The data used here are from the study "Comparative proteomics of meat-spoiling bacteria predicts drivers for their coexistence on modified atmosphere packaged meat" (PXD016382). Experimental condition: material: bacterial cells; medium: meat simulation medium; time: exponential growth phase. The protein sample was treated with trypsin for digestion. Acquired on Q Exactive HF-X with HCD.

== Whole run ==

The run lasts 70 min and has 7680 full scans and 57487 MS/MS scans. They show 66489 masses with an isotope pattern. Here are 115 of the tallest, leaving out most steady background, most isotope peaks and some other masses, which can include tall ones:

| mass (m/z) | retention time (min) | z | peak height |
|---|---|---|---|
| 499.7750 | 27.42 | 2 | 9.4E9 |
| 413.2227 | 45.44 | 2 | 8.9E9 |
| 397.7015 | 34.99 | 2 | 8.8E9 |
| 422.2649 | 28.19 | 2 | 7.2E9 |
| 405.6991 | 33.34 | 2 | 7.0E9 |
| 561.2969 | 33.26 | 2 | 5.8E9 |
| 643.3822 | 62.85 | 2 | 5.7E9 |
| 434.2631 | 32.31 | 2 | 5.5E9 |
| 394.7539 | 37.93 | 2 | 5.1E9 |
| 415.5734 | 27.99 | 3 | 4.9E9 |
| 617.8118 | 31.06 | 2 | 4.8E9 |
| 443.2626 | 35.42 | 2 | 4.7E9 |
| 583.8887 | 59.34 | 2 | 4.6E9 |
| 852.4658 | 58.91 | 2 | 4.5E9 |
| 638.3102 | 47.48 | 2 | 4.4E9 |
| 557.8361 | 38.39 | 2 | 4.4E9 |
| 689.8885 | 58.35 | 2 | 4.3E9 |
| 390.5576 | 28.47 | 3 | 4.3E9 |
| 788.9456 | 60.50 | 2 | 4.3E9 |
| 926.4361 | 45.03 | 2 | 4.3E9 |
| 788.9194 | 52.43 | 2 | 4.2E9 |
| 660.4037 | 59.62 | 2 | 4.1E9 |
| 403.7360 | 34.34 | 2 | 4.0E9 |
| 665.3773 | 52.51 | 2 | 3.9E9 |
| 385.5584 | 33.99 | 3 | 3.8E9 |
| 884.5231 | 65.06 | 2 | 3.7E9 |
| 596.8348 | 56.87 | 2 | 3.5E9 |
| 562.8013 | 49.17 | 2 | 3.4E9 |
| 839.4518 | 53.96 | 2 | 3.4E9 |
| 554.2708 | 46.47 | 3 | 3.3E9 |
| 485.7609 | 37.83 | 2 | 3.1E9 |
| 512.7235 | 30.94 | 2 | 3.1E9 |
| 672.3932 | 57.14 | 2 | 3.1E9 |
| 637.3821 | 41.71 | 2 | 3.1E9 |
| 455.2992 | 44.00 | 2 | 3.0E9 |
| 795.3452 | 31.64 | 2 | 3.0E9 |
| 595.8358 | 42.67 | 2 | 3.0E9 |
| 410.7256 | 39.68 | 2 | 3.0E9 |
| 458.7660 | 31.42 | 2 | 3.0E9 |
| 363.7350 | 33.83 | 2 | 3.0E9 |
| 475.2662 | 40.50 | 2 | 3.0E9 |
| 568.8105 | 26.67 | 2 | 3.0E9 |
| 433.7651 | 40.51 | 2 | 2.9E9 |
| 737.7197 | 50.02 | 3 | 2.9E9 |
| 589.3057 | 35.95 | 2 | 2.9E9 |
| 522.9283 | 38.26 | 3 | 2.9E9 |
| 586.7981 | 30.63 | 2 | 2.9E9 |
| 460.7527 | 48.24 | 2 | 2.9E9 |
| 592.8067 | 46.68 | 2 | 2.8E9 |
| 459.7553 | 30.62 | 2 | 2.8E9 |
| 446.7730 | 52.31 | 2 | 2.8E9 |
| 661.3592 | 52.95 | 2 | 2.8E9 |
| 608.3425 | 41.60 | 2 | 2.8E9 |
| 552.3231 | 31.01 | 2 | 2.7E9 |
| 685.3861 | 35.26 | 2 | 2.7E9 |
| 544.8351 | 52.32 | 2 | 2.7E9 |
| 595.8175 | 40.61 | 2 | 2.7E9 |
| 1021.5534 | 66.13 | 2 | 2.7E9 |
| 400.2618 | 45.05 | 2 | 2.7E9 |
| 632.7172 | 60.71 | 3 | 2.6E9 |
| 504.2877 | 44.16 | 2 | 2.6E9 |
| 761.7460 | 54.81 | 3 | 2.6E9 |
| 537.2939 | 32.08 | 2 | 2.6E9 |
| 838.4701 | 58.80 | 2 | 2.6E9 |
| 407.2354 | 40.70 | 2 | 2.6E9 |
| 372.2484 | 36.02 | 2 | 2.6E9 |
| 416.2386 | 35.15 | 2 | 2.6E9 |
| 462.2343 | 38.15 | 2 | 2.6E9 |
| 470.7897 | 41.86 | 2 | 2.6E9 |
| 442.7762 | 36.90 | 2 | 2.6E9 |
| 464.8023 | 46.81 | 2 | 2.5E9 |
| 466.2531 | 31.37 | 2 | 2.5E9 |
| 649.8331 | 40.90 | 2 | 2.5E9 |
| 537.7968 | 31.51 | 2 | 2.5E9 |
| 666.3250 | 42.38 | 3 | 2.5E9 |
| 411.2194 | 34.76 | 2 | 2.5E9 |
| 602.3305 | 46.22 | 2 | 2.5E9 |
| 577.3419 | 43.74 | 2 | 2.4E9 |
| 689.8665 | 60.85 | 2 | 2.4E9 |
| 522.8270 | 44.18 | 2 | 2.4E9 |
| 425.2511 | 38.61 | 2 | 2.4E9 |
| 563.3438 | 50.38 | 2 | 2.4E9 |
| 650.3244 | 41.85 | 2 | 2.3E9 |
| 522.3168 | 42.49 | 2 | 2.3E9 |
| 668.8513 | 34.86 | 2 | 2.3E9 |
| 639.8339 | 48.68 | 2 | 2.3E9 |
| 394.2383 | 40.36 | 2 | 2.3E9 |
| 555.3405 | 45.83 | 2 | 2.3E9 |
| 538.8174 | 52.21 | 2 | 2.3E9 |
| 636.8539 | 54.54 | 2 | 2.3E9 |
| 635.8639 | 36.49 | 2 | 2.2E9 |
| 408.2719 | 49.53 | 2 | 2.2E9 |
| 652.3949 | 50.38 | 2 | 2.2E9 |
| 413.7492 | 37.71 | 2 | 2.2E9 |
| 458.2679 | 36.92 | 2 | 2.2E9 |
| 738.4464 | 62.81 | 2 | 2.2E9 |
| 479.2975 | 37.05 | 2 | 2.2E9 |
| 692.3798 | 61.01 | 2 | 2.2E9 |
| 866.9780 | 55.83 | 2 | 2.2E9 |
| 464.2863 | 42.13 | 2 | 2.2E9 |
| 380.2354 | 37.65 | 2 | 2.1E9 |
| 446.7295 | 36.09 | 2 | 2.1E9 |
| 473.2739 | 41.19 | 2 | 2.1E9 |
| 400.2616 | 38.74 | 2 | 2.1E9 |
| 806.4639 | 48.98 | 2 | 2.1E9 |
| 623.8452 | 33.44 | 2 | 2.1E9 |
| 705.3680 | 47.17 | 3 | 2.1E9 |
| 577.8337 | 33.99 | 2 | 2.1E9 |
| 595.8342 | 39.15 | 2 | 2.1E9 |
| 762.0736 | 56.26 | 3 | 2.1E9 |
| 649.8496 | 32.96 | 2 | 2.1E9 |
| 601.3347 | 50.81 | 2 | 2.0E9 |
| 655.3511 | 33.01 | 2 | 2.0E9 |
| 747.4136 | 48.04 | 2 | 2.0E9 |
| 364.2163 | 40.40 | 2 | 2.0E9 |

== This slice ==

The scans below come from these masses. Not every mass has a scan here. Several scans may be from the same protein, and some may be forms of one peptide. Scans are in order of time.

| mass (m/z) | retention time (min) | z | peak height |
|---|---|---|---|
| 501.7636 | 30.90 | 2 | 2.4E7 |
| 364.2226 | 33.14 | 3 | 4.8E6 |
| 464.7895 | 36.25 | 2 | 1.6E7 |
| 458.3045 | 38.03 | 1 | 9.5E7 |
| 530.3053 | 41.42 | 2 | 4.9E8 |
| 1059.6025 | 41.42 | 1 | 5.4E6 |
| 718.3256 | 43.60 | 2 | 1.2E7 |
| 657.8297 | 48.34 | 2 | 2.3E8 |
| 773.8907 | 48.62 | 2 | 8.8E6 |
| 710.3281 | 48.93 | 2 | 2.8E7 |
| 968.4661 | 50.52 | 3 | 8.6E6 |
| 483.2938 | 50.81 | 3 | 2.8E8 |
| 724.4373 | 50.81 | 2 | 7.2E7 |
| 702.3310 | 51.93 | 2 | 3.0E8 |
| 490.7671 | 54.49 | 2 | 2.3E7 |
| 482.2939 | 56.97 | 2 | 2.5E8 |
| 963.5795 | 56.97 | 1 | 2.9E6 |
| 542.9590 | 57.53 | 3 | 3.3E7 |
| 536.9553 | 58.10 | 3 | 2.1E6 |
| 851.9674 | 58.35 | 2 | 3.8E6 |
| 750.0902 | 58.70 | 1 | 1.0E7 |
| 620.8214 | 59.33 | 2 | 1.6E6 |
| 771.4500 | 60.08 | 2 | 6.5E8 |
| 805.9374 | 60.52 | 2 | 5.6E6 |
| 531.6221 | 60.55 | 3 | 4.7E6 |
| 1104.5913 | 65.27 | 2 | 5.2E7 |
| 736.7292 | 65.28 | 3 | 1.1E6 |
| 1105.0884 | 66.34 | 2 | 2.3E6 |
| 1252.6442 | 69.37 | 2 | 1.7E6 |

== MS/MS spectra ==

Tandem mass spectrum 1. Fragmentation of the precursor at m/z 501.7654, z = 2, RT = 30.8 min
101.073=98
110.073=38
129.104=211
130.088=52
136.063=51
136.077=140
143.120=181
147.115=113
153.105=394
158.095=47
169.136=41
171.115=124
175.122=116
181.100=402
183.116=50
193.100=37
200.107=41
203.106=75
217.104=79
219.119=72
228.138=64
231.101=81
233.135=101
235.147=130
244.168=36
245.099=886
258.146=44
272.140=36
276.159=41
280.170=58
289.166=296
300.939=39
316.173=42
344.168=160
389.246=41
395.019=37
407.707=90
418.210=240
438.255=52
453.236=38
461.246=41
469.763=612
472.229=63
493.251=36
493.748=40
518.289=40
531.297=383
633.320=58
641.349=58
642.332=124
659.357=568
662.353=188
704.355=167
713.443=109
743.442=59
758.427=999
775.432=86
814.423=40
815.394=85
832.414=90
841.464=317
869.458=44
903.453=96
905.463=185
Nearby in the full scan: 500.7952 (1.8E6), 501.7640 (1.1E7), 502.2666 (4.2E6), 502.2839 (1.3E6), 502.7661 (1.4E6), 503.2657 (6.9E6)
Hits:
#1 PM(ox)VQLEGGR | 99%
From: DNA-directed RNA polymerase subunit beta' (rpoC, P77839)
Peaks accounted for: 101.073 imm. Q, 158.095 y1-17, 175.122 y1, 181.100 b2-64, 217.104 a2, 228.138 VQ internal, 245.099 b2, 272.140 y3-17, 280.170 b3-64, 289.166 y3, 316.173 a3, 344.168 b3, 418.210 y4, 453.236 y8^2+, 469.763 precursor-64^2+, 472.229 b4, 493.251 precursor-17^2+, 493.748 precursor-17^2+ isotope, 531.297 y5, 641.349 y6-18, 642.332 y6-17, 659.357 y6, 758.427 y7, 841.464 y8-64, 905.463 y8

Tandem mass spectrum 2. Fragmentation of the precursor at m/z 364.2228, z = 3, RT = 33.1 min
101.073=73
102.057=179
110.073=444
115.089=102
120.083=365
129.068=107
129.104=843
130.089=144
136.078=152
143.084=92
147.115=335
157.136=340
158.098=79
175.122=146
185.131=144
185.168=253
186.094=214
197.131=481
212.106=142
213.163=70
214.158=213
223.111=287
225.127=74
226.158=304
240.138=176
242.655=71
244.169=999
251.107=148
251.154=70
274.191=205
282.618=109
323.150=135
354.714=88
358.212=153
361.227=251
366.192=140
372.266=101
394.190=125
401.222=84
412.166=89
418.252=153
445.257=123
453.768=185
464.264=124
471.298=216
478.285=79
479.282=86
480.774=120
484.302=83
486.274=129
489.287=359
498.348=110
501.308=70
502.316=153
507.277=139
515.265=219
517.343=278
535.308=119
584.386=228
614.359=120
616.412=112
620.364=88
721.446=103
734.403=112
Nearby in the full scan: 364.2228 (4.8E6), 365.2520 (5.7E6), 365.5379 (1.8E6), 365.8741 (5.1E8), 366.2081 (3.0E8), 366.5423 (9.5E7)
Hits:
#1 LAANHILNPK | 99%
From: DNA-directed RNA polymerase subunit beta' (rpoC, P77839)
Peaks accounted for: 110.073 imm. H, 129.104 y1-18, 130.089 y1-17, 147.115 y1, 157.136 a2, 185.131 b2, 226.158 y2-18, 244.169 y2, 323.150 ANH internal, 358.212 y3, 361.227 y6^2+, 394.190 AANH internal, 418.252 y7^2+, 445.257 y8-17^2+, 453.768 y8^2+, 464.264 b9-17^2+, 471.298 y4, 478.285 NHIL internal, 479.282 a5, 480.774 y9-17^2+, 489.287 y9^2+, 507.277 b5, 584.386 y5, 620.364 b6, 721.446 y6

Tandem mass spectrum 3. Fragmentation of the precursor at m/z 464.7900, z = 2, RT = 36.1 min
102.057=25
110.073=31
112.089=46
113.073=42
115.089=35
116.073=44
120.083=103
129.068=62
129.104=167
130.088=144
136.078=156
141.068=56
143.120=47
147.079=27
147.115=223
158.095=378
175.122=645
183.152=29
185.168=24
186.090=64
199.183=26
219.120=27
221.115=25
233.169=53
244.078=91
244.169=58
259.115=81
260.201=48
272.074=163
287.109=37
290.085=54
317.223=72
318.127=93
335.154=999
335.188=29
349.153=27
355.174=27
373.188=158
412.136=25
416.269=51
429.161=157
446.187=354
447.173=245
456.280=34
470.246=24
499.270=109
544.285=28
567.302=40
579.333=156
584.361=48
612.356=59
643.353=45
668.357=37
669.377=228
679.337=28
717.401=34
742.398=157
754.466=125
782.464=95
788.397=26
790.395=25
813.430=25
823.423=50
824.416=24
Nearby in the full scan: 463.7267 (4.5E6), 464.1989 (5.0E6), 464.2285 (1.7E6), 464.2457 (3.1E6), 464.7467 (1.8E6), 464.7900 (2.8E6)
Hits:
#1 RDNLIGLK | 98%
From: a variant or close relative of DNA-directed RNA polymerase subunit beta' (rpoC, P77839)
Peaks accounted for: 112.089 imm. R-17, 129.104 y1-18, 130.088 y1-17, 147.115 y1, 260.201 y2, 317.223 y3, 456.280 precursor-17^2+, 499.270 b4, 584.361 a5, 612.356 b5, 669.377 b6, 754.466 a7, 782.464 b7

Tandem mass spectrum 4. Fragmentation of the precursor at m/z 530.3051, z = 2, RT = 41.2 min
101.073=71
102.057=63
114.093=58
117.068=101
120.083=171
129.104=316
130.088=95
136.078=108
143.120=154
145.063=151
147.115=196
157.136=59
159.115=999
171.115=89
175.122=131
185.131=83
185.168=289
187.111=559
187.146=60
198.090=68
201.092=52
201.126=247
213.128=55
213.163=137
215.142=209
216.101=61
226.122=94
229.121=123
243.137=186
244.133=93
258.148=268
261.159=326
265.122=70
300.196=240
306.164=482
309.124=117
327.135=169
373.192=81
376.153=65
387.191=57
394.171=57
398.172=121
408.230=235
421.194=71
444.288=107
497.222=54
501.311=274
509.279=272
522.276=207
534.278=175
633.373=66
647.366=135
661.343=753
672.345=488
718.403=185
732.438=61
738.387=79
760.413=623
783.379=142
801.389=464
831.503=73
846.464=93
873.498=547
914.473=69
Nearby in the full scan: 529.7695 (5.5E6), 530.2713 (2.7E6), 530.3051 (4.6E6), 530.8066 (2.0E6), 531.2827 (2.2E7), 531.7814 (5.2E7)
Hits:
#1 SVIVC(cam)GPSLK | 99%
From: DNA-directed RNA polymerase subunit beta' (rpoC, P77839)
Peaks accounted for: 129.104 y1-18, 130.088 y1-17, 147.115 y1, 159.115 a2, 187.111 b2, 300.196 b3, 444.288 y4, 501.311 y5, 661.343 y6, 760.413 y7, 873.498 y8
Another precursor seems to contribute: SGLEYTFNK, charge 2, m/z 529.77; its peaks: 145.063 b2, 258.148 b3, 261.159 y2, 387.191 b4, 408.230 y3, 509.279 y4, 672.345 y5, 801.389 y6, 914.473 y7

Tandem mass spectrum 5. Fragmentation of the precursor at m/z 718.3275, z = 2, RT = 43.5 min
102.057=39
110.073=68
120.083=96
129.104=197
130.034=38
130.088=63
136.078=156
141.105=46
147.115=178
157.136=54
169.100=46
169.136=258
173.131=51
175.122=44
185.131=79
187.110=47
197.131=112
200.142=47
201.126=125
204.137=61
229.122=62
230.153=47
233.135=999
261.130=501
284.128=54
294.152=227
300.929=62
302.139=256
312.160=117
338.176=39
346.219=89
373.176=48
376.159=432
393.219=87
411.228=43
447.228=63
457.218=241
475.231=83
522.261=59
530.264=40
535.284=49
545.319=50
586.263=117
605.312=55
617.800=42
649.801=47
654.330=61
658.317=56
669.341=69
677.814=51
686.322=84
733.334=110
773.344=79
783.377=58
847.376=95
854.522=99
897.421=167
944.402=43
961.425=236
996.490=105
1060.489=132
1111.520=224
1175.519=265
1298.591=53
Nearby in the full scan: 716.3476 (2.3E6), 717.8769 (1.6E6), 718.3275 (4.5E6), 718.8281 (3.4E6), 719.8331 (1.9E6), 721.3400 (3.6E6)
Hits:
#1 M(ox)LDVNNFEYM(ox)K | 99%
From: DNA-directed RNA polymerase subunit beta' (rpoC, P77839)
Peaks accounted for: 102.057 imm. E, 120.083 imm. F, 129.104 y1-18, 130.088 y1-17, 136.078 imm. Y, 147.115 y1, 197.131 b2-64, 201.126 LD-28 internal, 229.122 LD internal, 230.153 y2-64, 233.135 a2, 261.130 b2, 294.152 y2, 312.160 b3-64, 376.159 b3, 393.219 y3-64, 411.228 b4-64, 457.218 y3, 475.231 b4, 522.261 y4-64, 586.263 y4, 686.322 precursor-64^2+, 733.334 y5, 783.377 y6-64, 847.376 y6, 897.421 y7-64, 944.402 y7-17, 961.425 y7, 996.490 y8-64, 1060.489 y8, 1111.520 y9-64, 1175.519 y9

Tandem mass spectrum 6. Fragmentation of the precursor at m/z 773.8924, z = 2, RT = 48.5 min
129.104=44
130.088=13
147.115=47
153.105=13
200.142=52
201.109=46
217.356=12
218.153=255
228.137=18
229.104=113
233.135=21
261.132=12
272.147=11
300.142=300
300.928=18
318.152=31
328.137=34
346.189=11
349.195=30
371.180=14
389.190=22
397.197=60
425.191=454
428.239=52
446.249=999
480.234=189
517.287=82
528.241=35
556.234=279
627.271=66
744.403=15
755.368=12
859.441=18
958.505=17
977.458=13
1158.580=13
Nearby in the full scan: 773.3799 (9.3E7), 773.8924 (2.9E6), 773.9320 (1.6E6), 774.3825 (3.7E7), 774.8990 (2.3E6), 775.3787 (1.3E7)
Hits:
#1 M(ox)LQEAVDGLIDNGR | 90%
From: DNA-directed RNA polymerase subunit beta' (rpoC, P77839)
Peaks accounted for: 233.135 a2, 261.132 b2, 346.189 y3, 371.180 b3-18, 389.190 b3, 744.403 y7, 859.441 y8, 958.505 y9, 1158.580 y11

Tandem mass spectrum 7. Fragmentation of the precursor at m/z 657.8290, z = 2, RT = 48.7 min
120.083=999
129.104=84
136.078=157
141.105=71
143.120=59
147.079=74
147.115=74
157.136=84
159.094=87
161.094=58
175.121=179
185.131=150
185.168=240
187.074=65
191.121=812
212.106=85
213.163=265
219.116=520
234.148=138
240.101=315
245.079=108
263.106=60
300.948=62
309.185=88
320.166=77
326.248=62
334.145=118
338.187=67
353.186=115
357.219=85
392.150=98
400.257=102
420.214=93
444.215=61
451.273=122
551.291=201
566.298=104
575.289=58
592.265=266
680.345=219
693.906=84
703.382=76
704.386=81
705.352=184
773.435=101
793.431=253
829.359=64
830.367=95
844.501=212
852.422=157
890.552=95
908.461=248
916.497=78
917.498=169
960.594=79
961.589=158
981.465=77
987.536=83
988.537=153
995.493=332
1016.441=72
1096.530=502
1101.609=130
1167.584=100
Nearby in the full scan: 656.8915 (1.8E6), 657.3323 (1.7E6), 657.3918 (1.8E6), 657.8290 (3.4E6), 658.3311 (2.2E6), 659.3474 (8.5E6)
Hits:
#1 FATSDLNDLYR | 99%
From: DNA-directed RNA polymerase subunit beta' (rpoC, P77839)
Peaks accounted for: 120.083 imm. F, 136.078 imm. Y, 175.121 y1, 191.121 a2, 219.116 b2, 320.166 b3, 338.187 y2, 451.273 y3, 566.298 y4, 575.289 y10-18^2+, 680.345 y5, 793.431 y6, 908.461 y7, 995.493 y8, 1167.584 y10
Another precursor seems to contribute: AFDEFLGDADSK, charge 2, m/z 657.80; its peaks: 147.115 y1, 234.148 y2, 334.145 b3, 420.214 y4, 592.265 y6, 705.352 y7, 852.422 y8, 981.465 y9

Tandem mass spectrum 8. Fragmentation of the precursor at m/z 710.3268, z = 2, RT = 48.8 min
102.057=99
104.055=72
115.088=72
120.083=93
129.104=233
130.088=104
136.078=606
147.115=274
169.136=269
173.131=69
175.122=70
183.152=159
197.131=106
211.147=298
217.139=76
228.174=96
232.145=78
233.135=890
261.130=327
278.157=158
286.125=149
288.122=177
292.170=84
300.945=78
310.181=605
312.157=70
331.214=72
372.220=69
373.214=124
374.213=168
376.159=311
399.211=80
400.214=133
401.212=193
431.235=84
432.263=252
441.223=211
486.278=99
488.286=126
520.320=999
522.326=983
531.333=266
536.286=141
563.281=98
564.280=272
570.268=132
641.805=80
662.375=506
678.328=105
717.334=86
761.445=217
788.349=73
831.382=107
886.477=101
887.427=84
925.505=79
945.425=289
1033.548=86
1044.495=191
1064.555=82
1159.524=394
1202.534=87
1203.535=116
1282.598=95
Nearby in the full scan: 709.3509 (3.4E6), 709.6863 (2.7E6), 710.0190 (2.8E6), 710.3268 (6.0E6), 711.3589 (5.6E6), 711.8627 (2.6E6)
Against scan 5, the neutral mass is about 16.00 Da lighter. Recurring here: that scan's b2, b3 and y1. Shifted by that mass: scan 5's y2 to 278.157, y3 to 441.223, y4 to 570.268, y5 to 717.334, y6 to 831.382.
Hits:
#1 M(ox)LDVNNFEYMK | 99%
From: DNA-directed RNA polymerase subunit beta' (rpoC, P77839)
Peaks accounted for: 102.057 imm. E, 104.055 imm. M, 120.083 imm. F, 129.104 y1-18, 130.088 y1-17, 136.078 imm. Y, 147.115 y1, 197.131 b2-64, 233.135 a2, 261.130 b2, 278.157 y2, 376.159 b3, 441.223 y3, 570.268 y4, 678.328 precursor-64^2+, 717.334 y5, 831.382 y6, 945.425 y7, 1044.495 y8, 1159.524 y9

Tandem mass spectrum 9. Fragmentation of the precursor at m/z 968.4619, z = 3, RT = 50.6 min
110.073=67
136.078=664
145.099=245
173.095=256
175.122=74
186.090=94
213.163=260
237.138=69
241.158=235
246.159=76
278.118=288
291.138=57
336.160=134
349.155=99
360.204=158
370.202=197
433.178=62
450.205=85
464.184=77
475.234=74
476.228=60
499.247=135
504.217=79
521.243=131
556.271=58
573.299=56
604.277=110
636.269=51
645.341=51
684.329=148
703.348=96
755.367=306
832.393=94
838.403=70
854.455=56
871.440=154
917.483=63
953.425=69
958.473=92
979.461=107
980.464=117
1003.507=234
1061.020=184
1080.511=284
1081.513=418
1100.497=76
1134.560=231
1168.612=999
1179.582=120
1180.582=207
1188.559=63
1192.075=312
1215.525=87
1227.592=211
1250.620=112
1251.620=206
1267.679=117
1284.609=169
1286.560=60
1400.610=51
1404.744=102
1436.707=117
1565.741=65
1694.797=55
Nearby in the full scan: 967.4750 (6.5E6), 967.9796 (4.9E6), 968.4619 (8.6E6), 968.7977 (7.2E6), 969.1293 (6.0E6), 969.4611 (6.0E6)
Hits:
#1 TAYNADFDGDQMAVHVPLSPEAQAEAR | 99%
From: DNA-directed RNA polymerase subunit beta' (rpoC, P77839)
Peaks accounted for: 110.073 imm. H, 136.078 imm. Y, 145.099 a2, 173.095 b2, 175.122 y1, 186.090 NA internal, 237.138 VH internal, 246.159 y2, 278.118 YN internal, 336.160 b3, 349.155 AYN internal, 433.178 b4-17, 450.205 b4, 464.184 YNAD internal, 504.217 b5-17, 521.243 b5, 636.269 b6, 645.341 y6, 871.440 y8, 917.483 y17^2+, 958.473 y9, 1003.507 y19^2+, 1061.020 y20^2+, 1134.560 y21^2+, 1168.612 y11, 1192.075 y22^2+, 1227.592 y23^2+, 1267.679 y12, 1284.609 y24^2+, 1404.744 y13

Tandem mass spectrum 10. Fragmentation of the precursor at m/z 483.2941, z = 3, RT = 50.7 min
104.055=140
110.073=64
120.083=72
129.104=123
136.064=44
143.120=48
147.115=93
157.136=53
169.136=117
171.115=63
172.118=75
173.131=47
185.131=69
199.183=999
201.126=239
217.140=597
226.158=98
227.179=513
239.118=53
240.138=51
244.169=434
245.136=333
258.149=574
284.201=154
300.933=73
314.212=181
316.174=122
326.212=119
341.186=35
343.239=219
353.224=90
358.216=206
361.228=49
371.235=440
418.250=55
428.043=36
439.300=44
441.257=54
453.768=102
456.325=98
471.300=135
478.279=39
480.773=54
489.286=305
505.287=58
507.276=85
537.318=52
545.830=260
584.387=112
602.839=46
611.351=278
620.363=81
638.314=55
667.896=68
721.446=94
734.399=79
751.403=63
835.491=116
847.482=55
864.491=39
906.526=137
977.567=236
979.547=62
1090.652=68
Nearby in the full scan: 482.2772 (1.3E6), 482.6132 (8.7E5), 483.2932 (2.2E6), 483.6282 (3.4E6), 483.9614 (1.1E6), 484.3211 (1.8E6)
Against scan 2, this peptide measures about 357.21 Da heavier. Recurring here: that scan's y1, y2, y5, y6, y6^2+, y7^2+ and y8^2+. Moved by the same mass, divided by the ion's charge: scan 2's b5 to 864.491 (b8 here), b6 to 977.567 (b9 here), y9^2+ to 667.896 (y12^2+ here).
Hits:
#1 ILMLAANHILNPK | 99%
From: DNA-directed RNA polymerase subunit beta' (rpoC, P77839)
Peaks accounted for: 104.055 imm. M, 110.073 imm. H, 129.104 y1-18, 147.115 y1, 157.136 LA-28 internal, 185.131 LA internal, 199.183 a2, 217.140 LM-28 internal, 226.158 y2-18, 227.179 b2, 244.169 y2, 245.136 LM internal, 316.174 MLA internal, 341.186 y3-17, 358.216 b3, 361.228 y6^2+, 418.250 y7^2+, 453.768 y8^2+, 471.300 b4, 480.773 b9-17^2+, 489.286 b9^2+, 537.318 b10-17^2+, 545.830 b10^2+, 584.387 y5, 602.839 y11-17^2+, 611.351 y11^2+, 667.896 y12^2+, 721.446 y6, 835.491 y7, 864.491 b8, 906.526 y8, 977.567 b9, 1090.652 b10

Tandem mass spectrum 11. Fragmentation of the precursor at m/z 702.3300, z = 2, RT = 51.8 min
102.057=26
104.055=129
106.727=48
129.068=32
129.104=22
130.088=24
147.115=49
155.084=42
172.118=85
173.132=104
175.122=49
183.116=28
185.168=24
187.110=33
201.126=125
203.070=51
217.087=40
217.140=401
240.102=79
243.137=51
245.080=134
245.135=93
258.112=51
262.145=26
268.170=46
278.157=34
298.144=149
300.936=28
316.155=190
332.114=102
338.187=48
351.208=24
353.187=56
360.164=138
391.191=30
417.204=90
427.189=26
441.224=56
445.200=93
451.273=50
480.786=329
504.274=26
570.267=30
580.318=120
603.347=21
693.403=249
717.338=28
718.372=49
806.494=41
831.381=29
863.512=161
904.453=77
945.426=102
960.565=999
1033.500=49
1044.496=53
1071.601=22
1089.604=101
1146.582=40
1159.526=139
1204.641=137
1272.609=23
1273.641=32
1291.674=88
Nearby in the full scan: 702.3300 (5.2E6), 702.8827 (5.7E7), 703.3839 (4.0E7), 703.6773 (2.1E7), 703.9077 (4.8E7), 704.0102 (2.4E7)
Against scan 8, this peptide measures about 15.99 Da lighter. Shared peaks include that scan's y2, y3, y4, y5, y6, y7, y8 and y9. Moved by the same mass: scan 8's b2 to 245.135, b3 to 360.164.
Hits:
#1 MLDVNNFEYMK | 99%
From: DNA-directed RNA polymerase subunit beta' (rpoC, P77839)
Peaks accounted for: 102.057 imm. E, 104.055 imm. M, 129.104 y1-18, 130.088 y1-17, 147.115 y1, 217.140 a2, 245.135 b2, 278.157 y2, 360.164 b3, 441.224 y3, 570.267 y4, 717.338 y5, 831.381 y6, 945.426 y7, 1044.496 y8, 1159.526 y9, 1272.609 y10
Another precursor seems to contribute: LSDEPGIIEIYR, charge 2, m/z 702.88; its peaks: 175.122 y1, 201.126 b2, 316.155 b3, 338.187 y2, 445.200 b4, 451.273 y3, 580.318 y4, 693.403 y5, 806.494 y6, 863.512 y7, 960.565 y8, 1089.604 y9, 1204.641 y10, 1291.674 y11

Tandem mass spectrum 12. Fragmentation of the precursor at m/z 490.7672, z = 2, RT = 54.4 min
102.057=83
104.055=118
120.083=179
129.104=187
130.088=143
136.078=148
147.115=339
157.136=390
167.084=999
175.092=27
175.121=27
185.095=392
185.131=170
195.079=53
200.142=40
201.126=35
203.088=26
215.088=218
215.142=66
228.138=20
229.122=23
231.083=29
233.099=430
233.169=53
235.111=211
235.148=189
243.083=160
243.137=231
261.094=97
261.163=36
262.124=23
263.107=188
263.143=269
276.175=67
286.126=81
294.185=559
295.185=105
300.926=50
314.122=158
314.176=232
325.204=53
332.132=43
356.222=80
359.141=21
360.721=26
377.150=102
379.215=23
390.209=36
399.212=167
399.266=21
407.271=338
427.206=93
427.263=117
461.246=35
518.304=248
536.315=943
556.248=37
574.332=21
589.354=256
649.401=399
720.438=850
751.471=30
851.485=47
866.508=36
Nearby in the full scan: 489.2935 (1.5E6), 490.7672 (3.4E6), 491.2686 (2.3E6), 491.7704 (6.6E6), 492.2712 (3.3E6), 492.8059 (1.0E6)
Hits:
#1 EMAIELFK | 99%
From: DNA-directed RNA polymerase subunit beta' (rpoC, P77839)
Peaks accounted for: 102.057 a1, 104.055 imm. M, 120.083 imm. F, 129.104 y1-18, 130.088 y1-17, 147.115 y1, 157.136 AI-28 internal, 175.092 MA-28 internal, 185.131 AI internal, 203.088 MA internal, 215.142 IE-28 internal, 233.099 a2, 233.169 LF-28 internal, 243.083 b2-18, 243.137 IE internal, 261.094 b2, 261.163 LF internal, 276.175 y2-18, 294.185 y2, 314.122 b3-18, 314.176 AIE internal, 325.204 y5^2+, 332.132 b3, 356.222 IEL internal, 360.721 y6^2+, 390.209 ELF internal, 407.271 y3, 427.206 b4-18, 427.263 AIEL internal, 518.304 y4-18, 536.315 y4, 556.248 b5-18, 649.401 y5, 720.438 y6, 851.485 y7

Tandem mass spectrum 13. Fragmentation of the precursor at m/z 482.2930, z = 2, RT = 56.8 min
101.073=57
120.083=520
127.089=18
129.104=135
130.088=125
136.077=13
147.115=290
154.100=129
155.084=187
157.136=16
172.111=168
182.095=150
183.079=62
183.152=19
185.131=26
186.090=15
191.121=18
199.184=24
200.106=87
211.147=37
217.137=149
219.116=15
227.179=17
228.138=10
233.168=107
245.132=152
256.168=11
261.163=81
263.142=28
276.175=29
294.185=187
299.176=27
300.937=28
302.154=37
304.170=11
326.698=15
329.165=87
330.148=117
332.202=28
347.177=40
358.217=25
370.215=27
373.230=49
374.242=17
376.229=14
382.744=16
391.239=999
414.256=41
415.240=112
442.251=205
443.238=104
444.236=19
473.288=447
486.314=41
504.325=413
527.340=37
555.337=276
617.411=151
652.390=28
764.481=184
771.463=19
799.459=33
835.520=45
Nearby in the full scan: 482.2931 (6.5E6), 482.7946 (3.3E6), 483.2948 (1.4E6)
Hits:
#1 QAFLLPFK | 99%
From: DNA-directed RNA polymerase subunit beta' (rpoC, P77839)
Peaks accounted for: 101.073 a1, 120.083 imm. F, 129.104 y1-18, 130.088 y1-17, 147.115 y1, 172.111 a2, 182.095 b2-18, 183.079 b2-17, 183.152 LP-28 internal, 191.121 AF-28 internal, 199.184 LL-28 internal, 200.106 b2, 211.147 LP internal, 217.137 PF-28 internal, 219.116 AF internal, 227.179 LL internal, 233.168 FL-28 internal, 245.132 PF internal, 261.163 FL internal, 276.175 y2-18, 294.185 y2, 329.165 b3-18, 330.148 b3-17, 332.202 AFL internal, 347.177 b3, 358.217 LPF internal, 373.230 y3-18, 382.744 y6^2+, 391.239 y3, 442.251 b4-18, 443.238 b4-17, 473.288 precursor-18^2+, 486.314 y4-18, 504.325 y4, 555.337 b5-18, 617.411 y5, 652.390 b6-18, 764.481 y6, 799.459 b7-18, 835.520 y7

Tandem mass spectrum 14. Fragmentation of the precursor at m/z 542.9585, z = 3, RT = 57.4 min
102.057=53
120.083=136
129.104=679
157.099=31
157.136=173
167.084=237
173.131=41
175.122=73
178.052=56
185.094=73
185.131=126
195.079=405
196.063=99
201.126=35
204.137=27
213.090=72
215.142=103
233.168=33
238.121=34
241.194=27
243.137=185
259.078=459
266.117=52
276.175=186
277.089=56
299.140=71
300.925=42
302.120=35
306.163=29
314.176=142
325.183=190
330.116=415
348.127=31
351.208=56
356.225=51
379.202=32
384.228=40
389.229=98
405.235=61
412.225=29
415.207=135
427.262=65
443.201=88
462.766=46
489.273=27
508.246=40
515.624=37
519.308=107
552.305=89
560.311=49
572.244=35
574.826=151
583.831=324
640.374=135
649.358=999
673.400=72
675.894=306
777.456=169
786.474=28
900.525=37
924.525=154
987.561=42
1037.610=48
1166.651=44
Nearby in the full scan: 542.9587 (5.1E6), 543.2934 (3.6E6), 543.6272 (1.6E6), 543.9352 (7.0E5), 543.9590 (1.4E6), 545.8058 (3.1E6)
Hits:
#1 EM(ox)AIELFKPFVMR | 99%
From: DNA-directed RNA polymerase subunit beta' (rpoC, P77839)
Peaks accounted for: 102.057 a1, 120.083 imm. F, 157.136 AI-28 internal, 175.122 y1, 185.131 AI internal, 213.090 b2-64, 215.142 IE-28 internal, 243.137 IE internal, 259.078 b2-18, 276.175 FK internal, 277.089 b2, 306.163 y2, 314.176 AIE internal, 325.183 y5^2+, 330.116 b3-18, 348.127 b3, 356.225 IEL internal, 389.229 y6^2+, 405.235 y3, 427.262 AIEL internal, 443.201 b4-18, 462.766 y7^2+, 519.308 y8^2+, 552.305 y4, 572.244 b5-18, 574.826 y9-18^2+, 583.831 y9^2+, 640.374 y10^2+, 649.358 y5, 675.894 y11^2+, 777.456 y6, 924.525 y7, 1037.610 y8, 1166.651 y9

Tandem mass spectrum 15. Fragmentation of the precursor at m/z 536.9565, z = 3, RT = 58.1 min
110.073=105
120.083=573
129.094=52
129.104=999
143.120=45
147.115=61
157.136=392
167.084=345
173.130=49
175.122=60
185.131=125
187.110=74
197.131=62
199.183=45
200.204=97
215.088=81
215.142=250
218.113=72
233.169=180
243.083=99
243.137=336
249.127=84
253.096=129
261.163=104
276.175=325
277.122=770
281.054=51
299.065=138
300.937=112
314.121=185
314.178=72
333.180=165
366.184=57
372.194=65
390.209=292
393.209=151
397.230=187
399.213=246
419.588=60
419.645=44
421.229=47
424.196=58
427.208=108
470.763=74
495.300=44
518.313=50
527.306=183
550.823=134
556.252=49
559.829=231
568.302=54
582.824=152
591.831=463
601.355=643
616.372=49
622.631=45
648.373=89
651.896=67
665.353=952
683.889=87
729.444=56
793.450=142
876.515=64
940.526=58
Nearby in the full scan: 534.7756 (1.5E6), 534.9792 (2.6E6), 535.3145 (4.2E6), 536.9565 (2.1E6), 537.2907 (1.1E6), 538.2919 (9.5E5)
Hits:
#1 (pyro)-EMAIELFKPFVM(ox)R | 75%
#2 another sequence or form | 25%
From: DNA-directed RNA polymerase subunit beta' (rpoC, P77839), if the peptide is right
Peaks accounted for: 120.083 imm. F, 175.122 y1, 215.088 a2, 243.083 b2, 314.121 b3, 314.178 AIE internal, 333.180 y5^2+, 390.209 ELF internal, 397.230 y6^2+, 399.213 a4, 421.229 y3, 427.208 b4, 470.763 y7^2+, 527.306 y8^2+, 556.252 b5, 559.829 y9-64^2+, 568.302 y4, 582.824 y9-18^2+, 591.831 y9^2+, 601.355 y5-64, 616.372 y10-64^2+, 648.373 y10^2+, 651.896 y11-64^2+, 665.353 y5, 683.889 y11^2+, 793.450 y6, 940.526 y7

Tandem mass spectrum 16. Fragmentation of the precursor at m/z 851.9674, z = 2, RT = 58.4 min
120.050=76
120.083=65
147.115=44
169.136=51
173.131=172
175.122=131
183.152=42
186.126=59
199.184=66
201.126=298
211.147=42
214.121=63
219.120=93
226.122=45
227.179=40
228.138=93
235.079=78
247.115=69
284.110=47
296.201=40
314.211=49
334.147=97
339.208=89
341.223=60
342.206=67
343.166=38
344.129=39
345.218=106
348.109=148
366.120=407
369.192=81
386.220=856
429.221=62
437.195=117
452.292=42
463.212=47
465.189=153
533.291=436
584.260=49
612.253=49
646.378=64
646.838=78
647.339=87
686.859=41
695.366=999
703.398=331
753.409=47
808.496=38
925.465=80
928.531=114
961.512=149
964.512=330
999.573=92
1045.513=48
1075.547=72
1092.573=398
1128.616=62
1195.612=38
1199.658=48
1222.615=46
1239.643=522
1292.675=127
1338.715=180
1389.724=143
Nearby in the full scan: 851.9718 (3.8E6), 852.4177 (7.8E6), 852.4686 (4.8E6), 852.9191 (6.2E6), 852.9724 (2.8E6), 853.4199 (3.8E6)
Hits:
#1 SILPPSFPYLNEPTK | 99%
From: DNA-directed RNA polymerase subunit beta' (rpoC, P77839)
Peaks accounted for: 120.083 imm. F, 147.115 y1, 173.131 a2, 201.126 b2, 296.201 b3-18, 314.211 b3, 345.218 y3, 429.221 PPSF internal, 646.838 y11^2+, 647.339 y11^2+ isotope, 695.366 y12^2+, 961.512 y8, 1195.612 y10, 1292.675 y11, 1389.724 y12

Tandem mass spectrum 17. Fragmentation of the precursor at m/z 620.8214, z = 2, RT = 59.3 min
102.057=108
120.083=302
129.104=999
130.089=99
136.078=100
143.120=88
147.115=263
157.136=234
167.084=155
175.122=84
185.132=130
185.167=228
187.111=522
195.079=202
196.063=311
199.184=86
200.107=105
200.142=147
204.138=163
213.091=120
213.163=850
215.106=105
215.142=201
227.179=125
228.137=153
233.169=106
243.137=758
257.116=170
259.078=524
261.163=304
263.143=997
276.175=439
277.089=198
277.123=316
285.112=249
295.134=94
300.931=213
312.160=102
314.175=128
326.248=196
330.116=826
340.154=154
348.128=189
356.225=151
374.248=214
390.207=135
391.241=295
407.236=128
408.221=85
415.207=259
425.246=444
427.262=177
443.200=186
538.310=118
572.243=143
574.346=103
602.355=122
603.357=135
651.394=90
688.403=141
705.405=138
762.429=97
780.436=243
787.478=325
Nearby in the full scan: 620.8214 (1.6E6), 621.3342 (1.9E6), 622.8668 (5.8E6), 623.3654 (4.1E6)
Relative to scan 14, this peptide measures about 386.23 Da lighter. Shared peaks include that scan's b2 and b3. Moved by the same mass: scan 14's y6 to 391.241 (y3 here), y7 to 538.310 (y4 here), y8 to 651.394 (y5 here), y9 to 780.436 (y6 here).
Hits:
#1 EM(ox)AIELFKPF | 90%
From: DNA-directed RNA polymerase subunit beta' (rpoC, P77839)
Peaks accounted for: 102.057 a1, 120.083 imm. F, 213.091 b2-64, 259.078 b2-18, 263.143 y2, 277.089 b2, 314.175 AIE internal, 330.116 b3-18, 348.128 b3, 356.225 IEL internal, 390.207 ELF internal, 391.241 y3, 427.262 AIEL internal, 443.200 b4-18, 538.310 y4, 572.243 b5-18, 651.394 y5, 762.429 y6-18, 780.436 y6

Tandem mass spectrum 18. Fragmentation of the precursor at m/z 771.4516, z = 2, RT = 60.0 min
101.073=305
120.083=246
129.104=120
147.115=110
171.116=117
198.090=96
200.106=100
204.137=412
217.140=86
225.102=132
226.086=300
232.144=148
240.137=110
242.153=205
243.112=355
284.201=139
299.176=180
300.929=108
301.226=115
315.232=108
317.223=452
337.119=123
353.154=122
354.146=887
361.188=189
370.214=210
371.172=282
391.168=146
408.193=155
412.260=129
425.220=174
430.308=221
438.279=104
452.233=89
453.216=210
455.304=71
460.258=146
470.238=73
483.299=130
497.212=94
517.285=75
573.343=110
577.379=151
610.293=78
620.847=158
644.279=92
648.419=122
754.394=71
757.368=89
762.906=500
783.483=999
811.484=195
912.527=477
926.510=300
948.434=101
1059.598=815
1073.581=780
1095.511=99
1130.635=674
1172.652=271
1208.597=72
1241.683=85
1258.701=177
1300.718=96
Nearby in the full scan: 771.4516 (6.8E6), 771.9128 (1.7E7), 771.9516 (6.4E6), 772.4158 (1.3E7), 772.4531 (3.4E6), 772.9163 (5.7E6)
Hits:
#1 LGIQAFEPILVEGR | 99%
From: DNA-directed RNA polymerase subunit beta' (rpoC, P77839)
Peaks accounted for: 101.073 imm. Q, 120.083 imm. F, 171.116 b2, 232.144 y2, 284.201 b3, 299.176 GIQ internal, 361.188 y3, 370.214 GIQA internal, 412.260 b4, 455.304 a5, 460.258 y4, 483.299 b5, 573.343 y5, 620.847 y11-18^2+, 783.483 y7, 912.527 y8, 1059.598 y9, 1130.635 y10, 1258.701 y11
Another precursor seems to contribute: QNQVFDYAFILGK, charge 2, m/z 771.91; its peaks: 147.115 y1, 204.137 y2, 243.112 b2, 317.223 y3, 371.172 b3, 430.308 y4, 577.379 y5, 648.419 y6, 811.484 y7, 926.510 y8, 1073.581 y9, 1172.652 y10, 1300.718 y11

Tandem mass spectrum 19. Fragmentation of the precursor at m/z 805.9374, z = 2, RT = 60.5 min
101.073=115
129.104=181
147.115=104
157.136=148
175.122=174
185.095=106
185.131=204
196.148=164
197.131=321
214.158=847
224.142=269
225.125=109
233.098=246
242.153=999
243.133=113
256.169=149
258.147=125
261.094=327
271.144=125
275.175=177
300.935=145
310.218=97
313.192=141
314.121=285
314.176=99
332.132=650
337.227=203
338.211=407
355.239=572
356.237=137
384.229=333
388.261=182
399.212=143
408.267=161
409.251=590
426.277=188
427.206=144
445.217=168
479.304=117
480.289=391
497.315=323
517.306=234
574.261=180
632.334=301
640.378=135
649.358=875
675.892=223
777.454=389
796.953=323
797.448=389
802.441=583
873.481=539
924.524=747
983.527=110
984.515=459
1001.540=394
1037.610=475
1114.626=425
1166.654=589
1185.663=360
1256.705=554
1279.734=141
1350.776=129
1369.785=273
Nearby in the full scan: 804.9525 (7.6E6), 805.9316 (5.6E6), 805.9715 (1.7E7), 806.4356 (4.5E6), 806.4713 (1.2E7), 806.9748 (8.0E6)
Relative to scan 14, this peptide measures about 15.99 Da lighter. Shared peaks include that scan's y1, y5, y6, y7, y8, y9, y10^2+ and y11^2+. Shifted by that mass: scan 14's b2 to 261.094, b3 to 332.132.
Hits:
#1 EMAIELFKPFVMR | 99%
From: DNA-directed RNA polymerase subunit beta' (rpoC, P77839)
Peaks accounted for: 175.122 y1, 233.098 a2, 261.094 b2, 314.121 b3-18, 314.176 AIE internal, 332.132 b3, 427.206 b4-18, 445.217 b4, 574.261 b5, 632.334 y5-17, 640.378 y10^2+, 649.358 y5, 675.892 y11^2+, 777.454 y6, 924.524 y7, 1037.610 y8, 1166.654 y9, 1279.734 y10, 1350.776 y11
Another precursor seems to contribute: QLIAAIQAGIDELQK, charge 2, m/z 805.97; its peaks: 147.115 y1, 242.153 b2, 275.175 y2, 355.239 b3, 388.261 y3, 426.277 b4, 497.315 b5, 517.306 y4, 802.441 y7, 873.481 y8, 1001.540 y9, 1114.626 y10, 1185.663 y11, 1256.705 y12, 1369.785 y13

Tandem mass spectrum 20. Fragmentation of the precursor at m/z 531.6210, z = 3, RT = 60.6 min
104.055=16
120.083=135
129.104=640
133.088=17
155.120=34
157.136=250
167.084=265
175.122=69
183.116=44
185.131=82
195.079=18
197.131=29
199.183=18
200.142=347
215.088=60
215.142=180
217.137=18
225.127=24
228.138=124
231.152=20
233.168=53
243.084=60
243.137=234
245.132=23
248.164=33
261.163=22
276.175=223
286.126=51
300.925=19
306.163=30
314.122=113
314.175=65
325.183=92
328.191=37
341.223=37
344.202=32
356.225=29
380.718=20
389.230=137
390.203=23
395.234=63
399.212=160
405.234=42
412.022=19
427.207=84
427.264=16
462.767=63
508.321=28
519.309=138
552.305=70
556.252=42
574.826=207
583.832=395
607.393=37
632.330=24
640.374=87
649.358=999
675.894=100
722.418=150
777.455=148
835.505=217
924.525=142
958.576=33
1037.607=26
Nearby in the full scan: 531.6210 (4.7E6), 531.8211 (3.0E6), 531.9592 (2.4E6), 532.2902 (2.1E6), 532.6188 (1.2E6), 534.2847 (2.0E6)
Against scan 19, this peptide measures about 18.02 Da lighter. Recurring here: scan 19's y1, y5, y6, y7, y8, y10^2+ and y11^2+. Moved by the same mass: scan 19's b3 to 314.122, b4 to 427.207, b5 to 556.252.
Hits:
#1 (pyro)-EMAIELFKPFVMR | 75%
#2 another sequence or form | 25%
From: DNA-directed RNA polymerase subunit beta' (rpoC, P77839), if the peptide is right
Peaks accounted for: 104.055 imm. M, 120.083 imm. F, 157.136 AI-28 internal, 175.122 y1, 185.131 AI internal, 215.088 a2, 215.142 IE-28 internal, 217.137 PF-28 internal, 225.127 IE-18 internal, 233.168 LF-28 internal, 243.084 b2, 243.137 IE internal, 245.132 PF internal, 261.163 LF internal, 276.175 FK internal, 286.126 a3, 306.163 y2, 314.122 b3, 314.175 AIE internal, 325.183 y5^2+, 344.202 PFV internal, 356.225 IEL internal, 380.718 y6-17^2+, 389.230 y6^2+, 399.212 a4, 405.234 y3, 427.207 b4, 427.264 AIEL internal, 462.767 y7^2+, 519.309 y8^2+, 552.305 y4, 556.252 b5, 574.826 y9-18^2+, 583.832 y9^2+, 632.330 y5-17, 640.374 y10^2+, 649.358 y5, 675.894 y11^2+, 777.455 y6, 924.525 y7, 1037.607 y8

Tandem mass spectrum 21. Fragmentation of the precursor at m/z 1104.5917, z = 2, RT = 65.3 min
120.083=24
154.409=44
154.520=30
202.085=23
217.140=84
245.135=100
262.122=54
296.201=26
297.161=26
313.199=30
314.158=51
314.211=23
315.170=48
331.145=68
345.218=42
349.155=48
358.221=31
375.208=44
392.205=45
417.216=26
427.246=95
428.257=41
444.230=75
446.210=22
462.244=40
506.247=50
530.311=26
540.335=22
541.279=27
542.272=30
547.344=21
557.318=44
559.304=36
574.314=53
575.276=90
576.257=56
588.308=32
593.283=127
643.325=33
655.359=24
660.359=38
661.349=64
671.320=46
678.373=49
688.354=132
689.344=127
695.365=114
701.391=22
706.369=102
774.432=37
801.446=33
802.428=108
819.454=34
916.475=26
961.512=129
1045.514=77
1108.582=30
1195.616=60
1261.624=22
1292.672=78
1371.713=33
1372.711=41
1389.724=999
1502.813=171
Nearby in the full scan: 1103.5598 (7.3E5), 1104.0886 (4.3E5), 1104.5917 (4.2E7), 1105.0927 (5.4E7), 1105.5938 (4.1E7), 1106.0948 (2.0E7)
Compared with scan 16, this peptide measures about 505.25 Da heavier. The peaks in common include scan 16's y3, y8, y10, y11, y12 and y12^2+. Moved by the same mass: scan 16's b2 to 706.369 (b6 here), b3 to 819.454 (b7 here).
Hits:
#1 MIFNSILPPSFPYLNEPTK | 99%
From: DNA-directed RNA polymerase subunit beta' (rpoC, P77839)
Peaks accounted for: 120.083 imm. F, 202.085 NS internal, 217.140 a2, 245.135 b2, 262.122 FN internal, 296.201 SIL-18 internal, 297.161 NSI-18 internal, 314.211 SIL internal, 315.170 NSI internal, 331.145 FNS-18 internal, 345.218 y3, 349.155 FNS internal, 375.208 IFN internal, 392.205 b3, 428.257 NSIL internal, 462.244 IFNS internal, 506.247 b4, 575.276 b5-18, 576.257 b5-17, 588.308 y5, 593.283 b5, 678.373 a6, 688.354 b6-18, 689.344 b6-17, 695.365 y12^2+, 701.391 y6, 706.369 b6, 801.446 b7-18, 802.428 b7-17, 819.454 b7, 961.512 y8, 1108.582 y9, 1195.616 y10, 1292.672 y11, 1371.713 y12-18, 1372.711 y12-18 isotope, 1389.724 y12, 1502.813 y13

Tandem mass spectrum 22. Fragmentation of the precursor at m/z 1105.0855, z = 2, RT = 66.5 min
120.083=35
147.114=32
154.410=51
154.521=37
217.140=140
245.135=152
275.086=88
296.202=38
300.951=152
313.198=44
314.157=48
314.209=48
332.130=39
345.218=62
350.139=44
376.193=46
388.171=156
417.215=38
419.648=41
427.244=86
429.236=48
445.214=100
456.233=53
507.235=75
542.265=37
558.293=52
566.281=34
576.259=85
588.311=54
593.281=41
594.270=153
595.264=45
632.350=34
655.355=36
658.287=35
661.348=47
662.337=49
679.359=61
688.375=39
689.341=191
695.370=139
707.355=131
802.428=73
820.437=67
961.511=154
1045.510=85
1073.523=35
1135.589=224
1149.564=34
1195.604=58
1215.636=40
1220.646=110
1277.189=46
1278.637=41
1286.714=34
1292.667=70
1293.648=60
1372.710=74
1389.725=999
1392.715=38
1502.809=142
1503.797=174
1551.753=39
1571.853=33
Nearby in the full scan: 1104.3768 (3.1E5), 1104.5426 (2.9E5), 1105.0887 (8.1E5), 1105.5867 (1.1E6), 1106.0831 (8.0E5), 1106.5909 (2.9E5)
Compared with scan 21, the neutral mass is about 0.99 Da heavier. Shared peaks include scan 21's y3, y5, y8, y10, y11, y12, y12^2+ and y13. Moved by the same mass: scan 21's b4 to 507.235, b5 to 594.270, b6 to 707.355, b7 to 820.437.
Hits:
#1 MIFN(deam)SILPPSFPYLNEPTK | 98%
From: DNA-directed RNA polymerase subunit beta' (rpoC, P77839)
Peaks accounted for: 120.083 imm. F, 147.114 y1, 217.140 a2, 245.135 b2, 332.130 FN(deam)S-18 internal, 345.218 y3, 350.139 FN(deam)S internal, 376.193 IFN(deam) internal, 507.235 b4, 576.259 b5-18, 588.311 y5, 594.270 b5, 679.359 a6, 689.341 b6-18, 695.370 y12^2+, 707.355 b6, 802.428 b7-18, 820.437 b7, 961.511 y8, 1195.604 y10, 1292.667 y11, 1389.725 y12, 1502.809 y13

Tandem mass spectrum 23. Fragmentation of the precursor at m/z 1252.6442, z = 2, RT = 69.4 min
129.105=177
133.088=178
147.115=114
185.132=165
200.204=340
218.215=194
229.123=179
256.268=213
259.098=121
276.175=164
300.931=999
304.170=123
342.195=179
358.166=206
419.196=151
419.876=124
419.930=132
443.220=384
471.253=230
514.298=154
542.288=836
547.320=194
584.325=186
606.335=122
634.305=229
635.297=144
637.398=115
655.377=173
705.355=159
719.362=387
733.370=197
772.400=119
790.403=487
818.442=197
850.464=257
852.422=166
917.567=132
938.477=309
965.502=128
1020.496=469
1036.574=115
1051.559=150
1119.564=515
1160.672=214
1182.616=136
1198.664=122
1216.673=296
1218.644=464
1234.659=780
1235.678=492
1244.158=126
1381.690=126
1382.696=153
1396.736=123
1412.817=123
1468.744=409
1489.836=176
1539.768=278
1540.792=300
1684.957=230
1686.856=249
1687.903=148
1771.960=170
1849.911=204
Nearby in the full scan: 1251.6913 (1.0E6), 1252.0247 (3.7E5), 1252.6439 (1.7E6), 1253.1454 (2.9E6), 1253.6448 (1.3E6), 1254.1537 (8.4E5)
Hits:
#1 ALEEVIYFASYVVTEAGDTALDK | 99%
From: DNA-directed RNA polymerase subunit beta' (rpoC, P77839)
Peaks accounted for: 129.105 y1-18, 147.115 y1, 185.132 b2, 358.166 EEV internal, 443.220 b4, 471.253 LEEV internal, 542.288 b5, 547.320 y5, 655.377 b6, 719.362 y7, 772.400 y8-18, 790.403 y8, 818.442 b7, 965.502 b8, 1020.496 y10, 1119.564 y11, 1218.644 y12, 1381.690 y13, 1382.696 y13 isotope, 1468.744 y14, 1539.768 y15, 1686.856 y16, 1849.911 y17

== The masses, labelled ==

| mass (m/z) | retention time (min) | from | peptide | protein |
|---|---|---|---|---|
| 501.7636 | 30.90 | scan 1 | PM(ox)VQLEGGR | rpoC |
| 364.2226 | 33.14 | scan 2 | LAANHILNPK | rpoC |
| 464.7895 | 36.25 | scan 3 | RDNLIGLK | a variant or close relative of rpoC |
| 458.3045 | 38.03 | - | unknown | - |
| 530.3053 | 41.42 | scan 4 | SVIVC(cam)GPSLK | rpoC |
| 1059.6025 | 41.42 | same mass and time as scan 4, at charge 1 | SVIVC(cam)GPSLK | rpoC |
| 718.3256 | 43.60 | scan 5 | M(ox)LDVNNFEYM(ox)K | rpoC |
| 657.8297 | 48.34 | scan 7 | FATSDLNDLYR | rpoC |
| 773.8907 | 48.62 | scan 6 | M(ox)LQEAVDGLIDNGR | rpoC |
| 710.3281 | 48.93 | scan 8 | M(ox)LDVNNFEYMK | rpoC |
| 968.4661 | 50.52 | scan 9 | TAYNADFDGDQMAVHVPLSPEAQAEAR | rpoC |
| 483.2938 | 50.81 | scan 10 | ILMLAANHILNPK | rpoC |
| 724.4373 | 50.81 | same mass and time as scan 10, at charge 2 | ILMLAANHILNPK | rpoC |
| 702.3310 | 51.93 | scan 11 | MLDVNNFEYMK | rpoC |
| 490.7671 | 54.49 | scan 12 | EMAIELFK | rpoC |
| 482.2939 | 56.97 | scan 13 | QAFLLPFK | rpoC |
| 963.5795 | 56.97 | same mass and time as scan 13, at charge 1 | QAFLLPFK | rpoC |
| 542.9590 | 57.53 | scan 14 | EM(ox)AIELFKPFVMR | rpoC |
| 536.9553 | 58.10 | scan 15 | (pyro)-EMAIELFKPFVM(ox)R (uncertain) | rpoC, if the peptide is right |
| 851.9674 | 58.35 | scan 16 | SILPPSFPYLNEPTK | rpoC |
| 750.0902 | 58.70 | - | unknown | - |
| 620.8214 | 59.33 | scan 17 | EM(ox)AIELFKPF | rpoC |
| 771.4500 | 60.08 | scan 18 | LGIQAFEPILVEGR | rpoC |
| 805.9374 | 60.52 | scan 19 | EMAIELFKPFVMR | rpoC |
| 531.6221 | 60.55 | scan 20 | (pyro)-EMAIELFKPFVMR (uncertain) | rpoC, if the peptide is right |
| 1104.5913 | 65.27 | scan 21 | MIFNSILPPSFPYLNEPTK | rpoC |
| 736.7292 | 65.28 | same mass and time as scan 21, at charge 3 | MIFNSILPPSFPYLNEPTK | rpoC |
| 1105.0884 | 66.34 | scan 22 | MIFN(deam)SILPPSFPYLNEPTK | rpoC |
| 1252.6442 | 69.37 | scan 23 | ALEEVIYFASYVVTEAGDTALDK | rpoC |

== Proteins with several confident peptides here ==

- Scans 1, 2, 3, 4, 5, 6, 7, 8, 9, 10, 11, 12, 13, 14, 16, 17, 18, 19, 21, 22 and 23: 17 peptides of DNA-directed RNA polymerase subunit beta' (rpoC, P77839) or of its close relatives. Scans 15 and 20 may belong here too.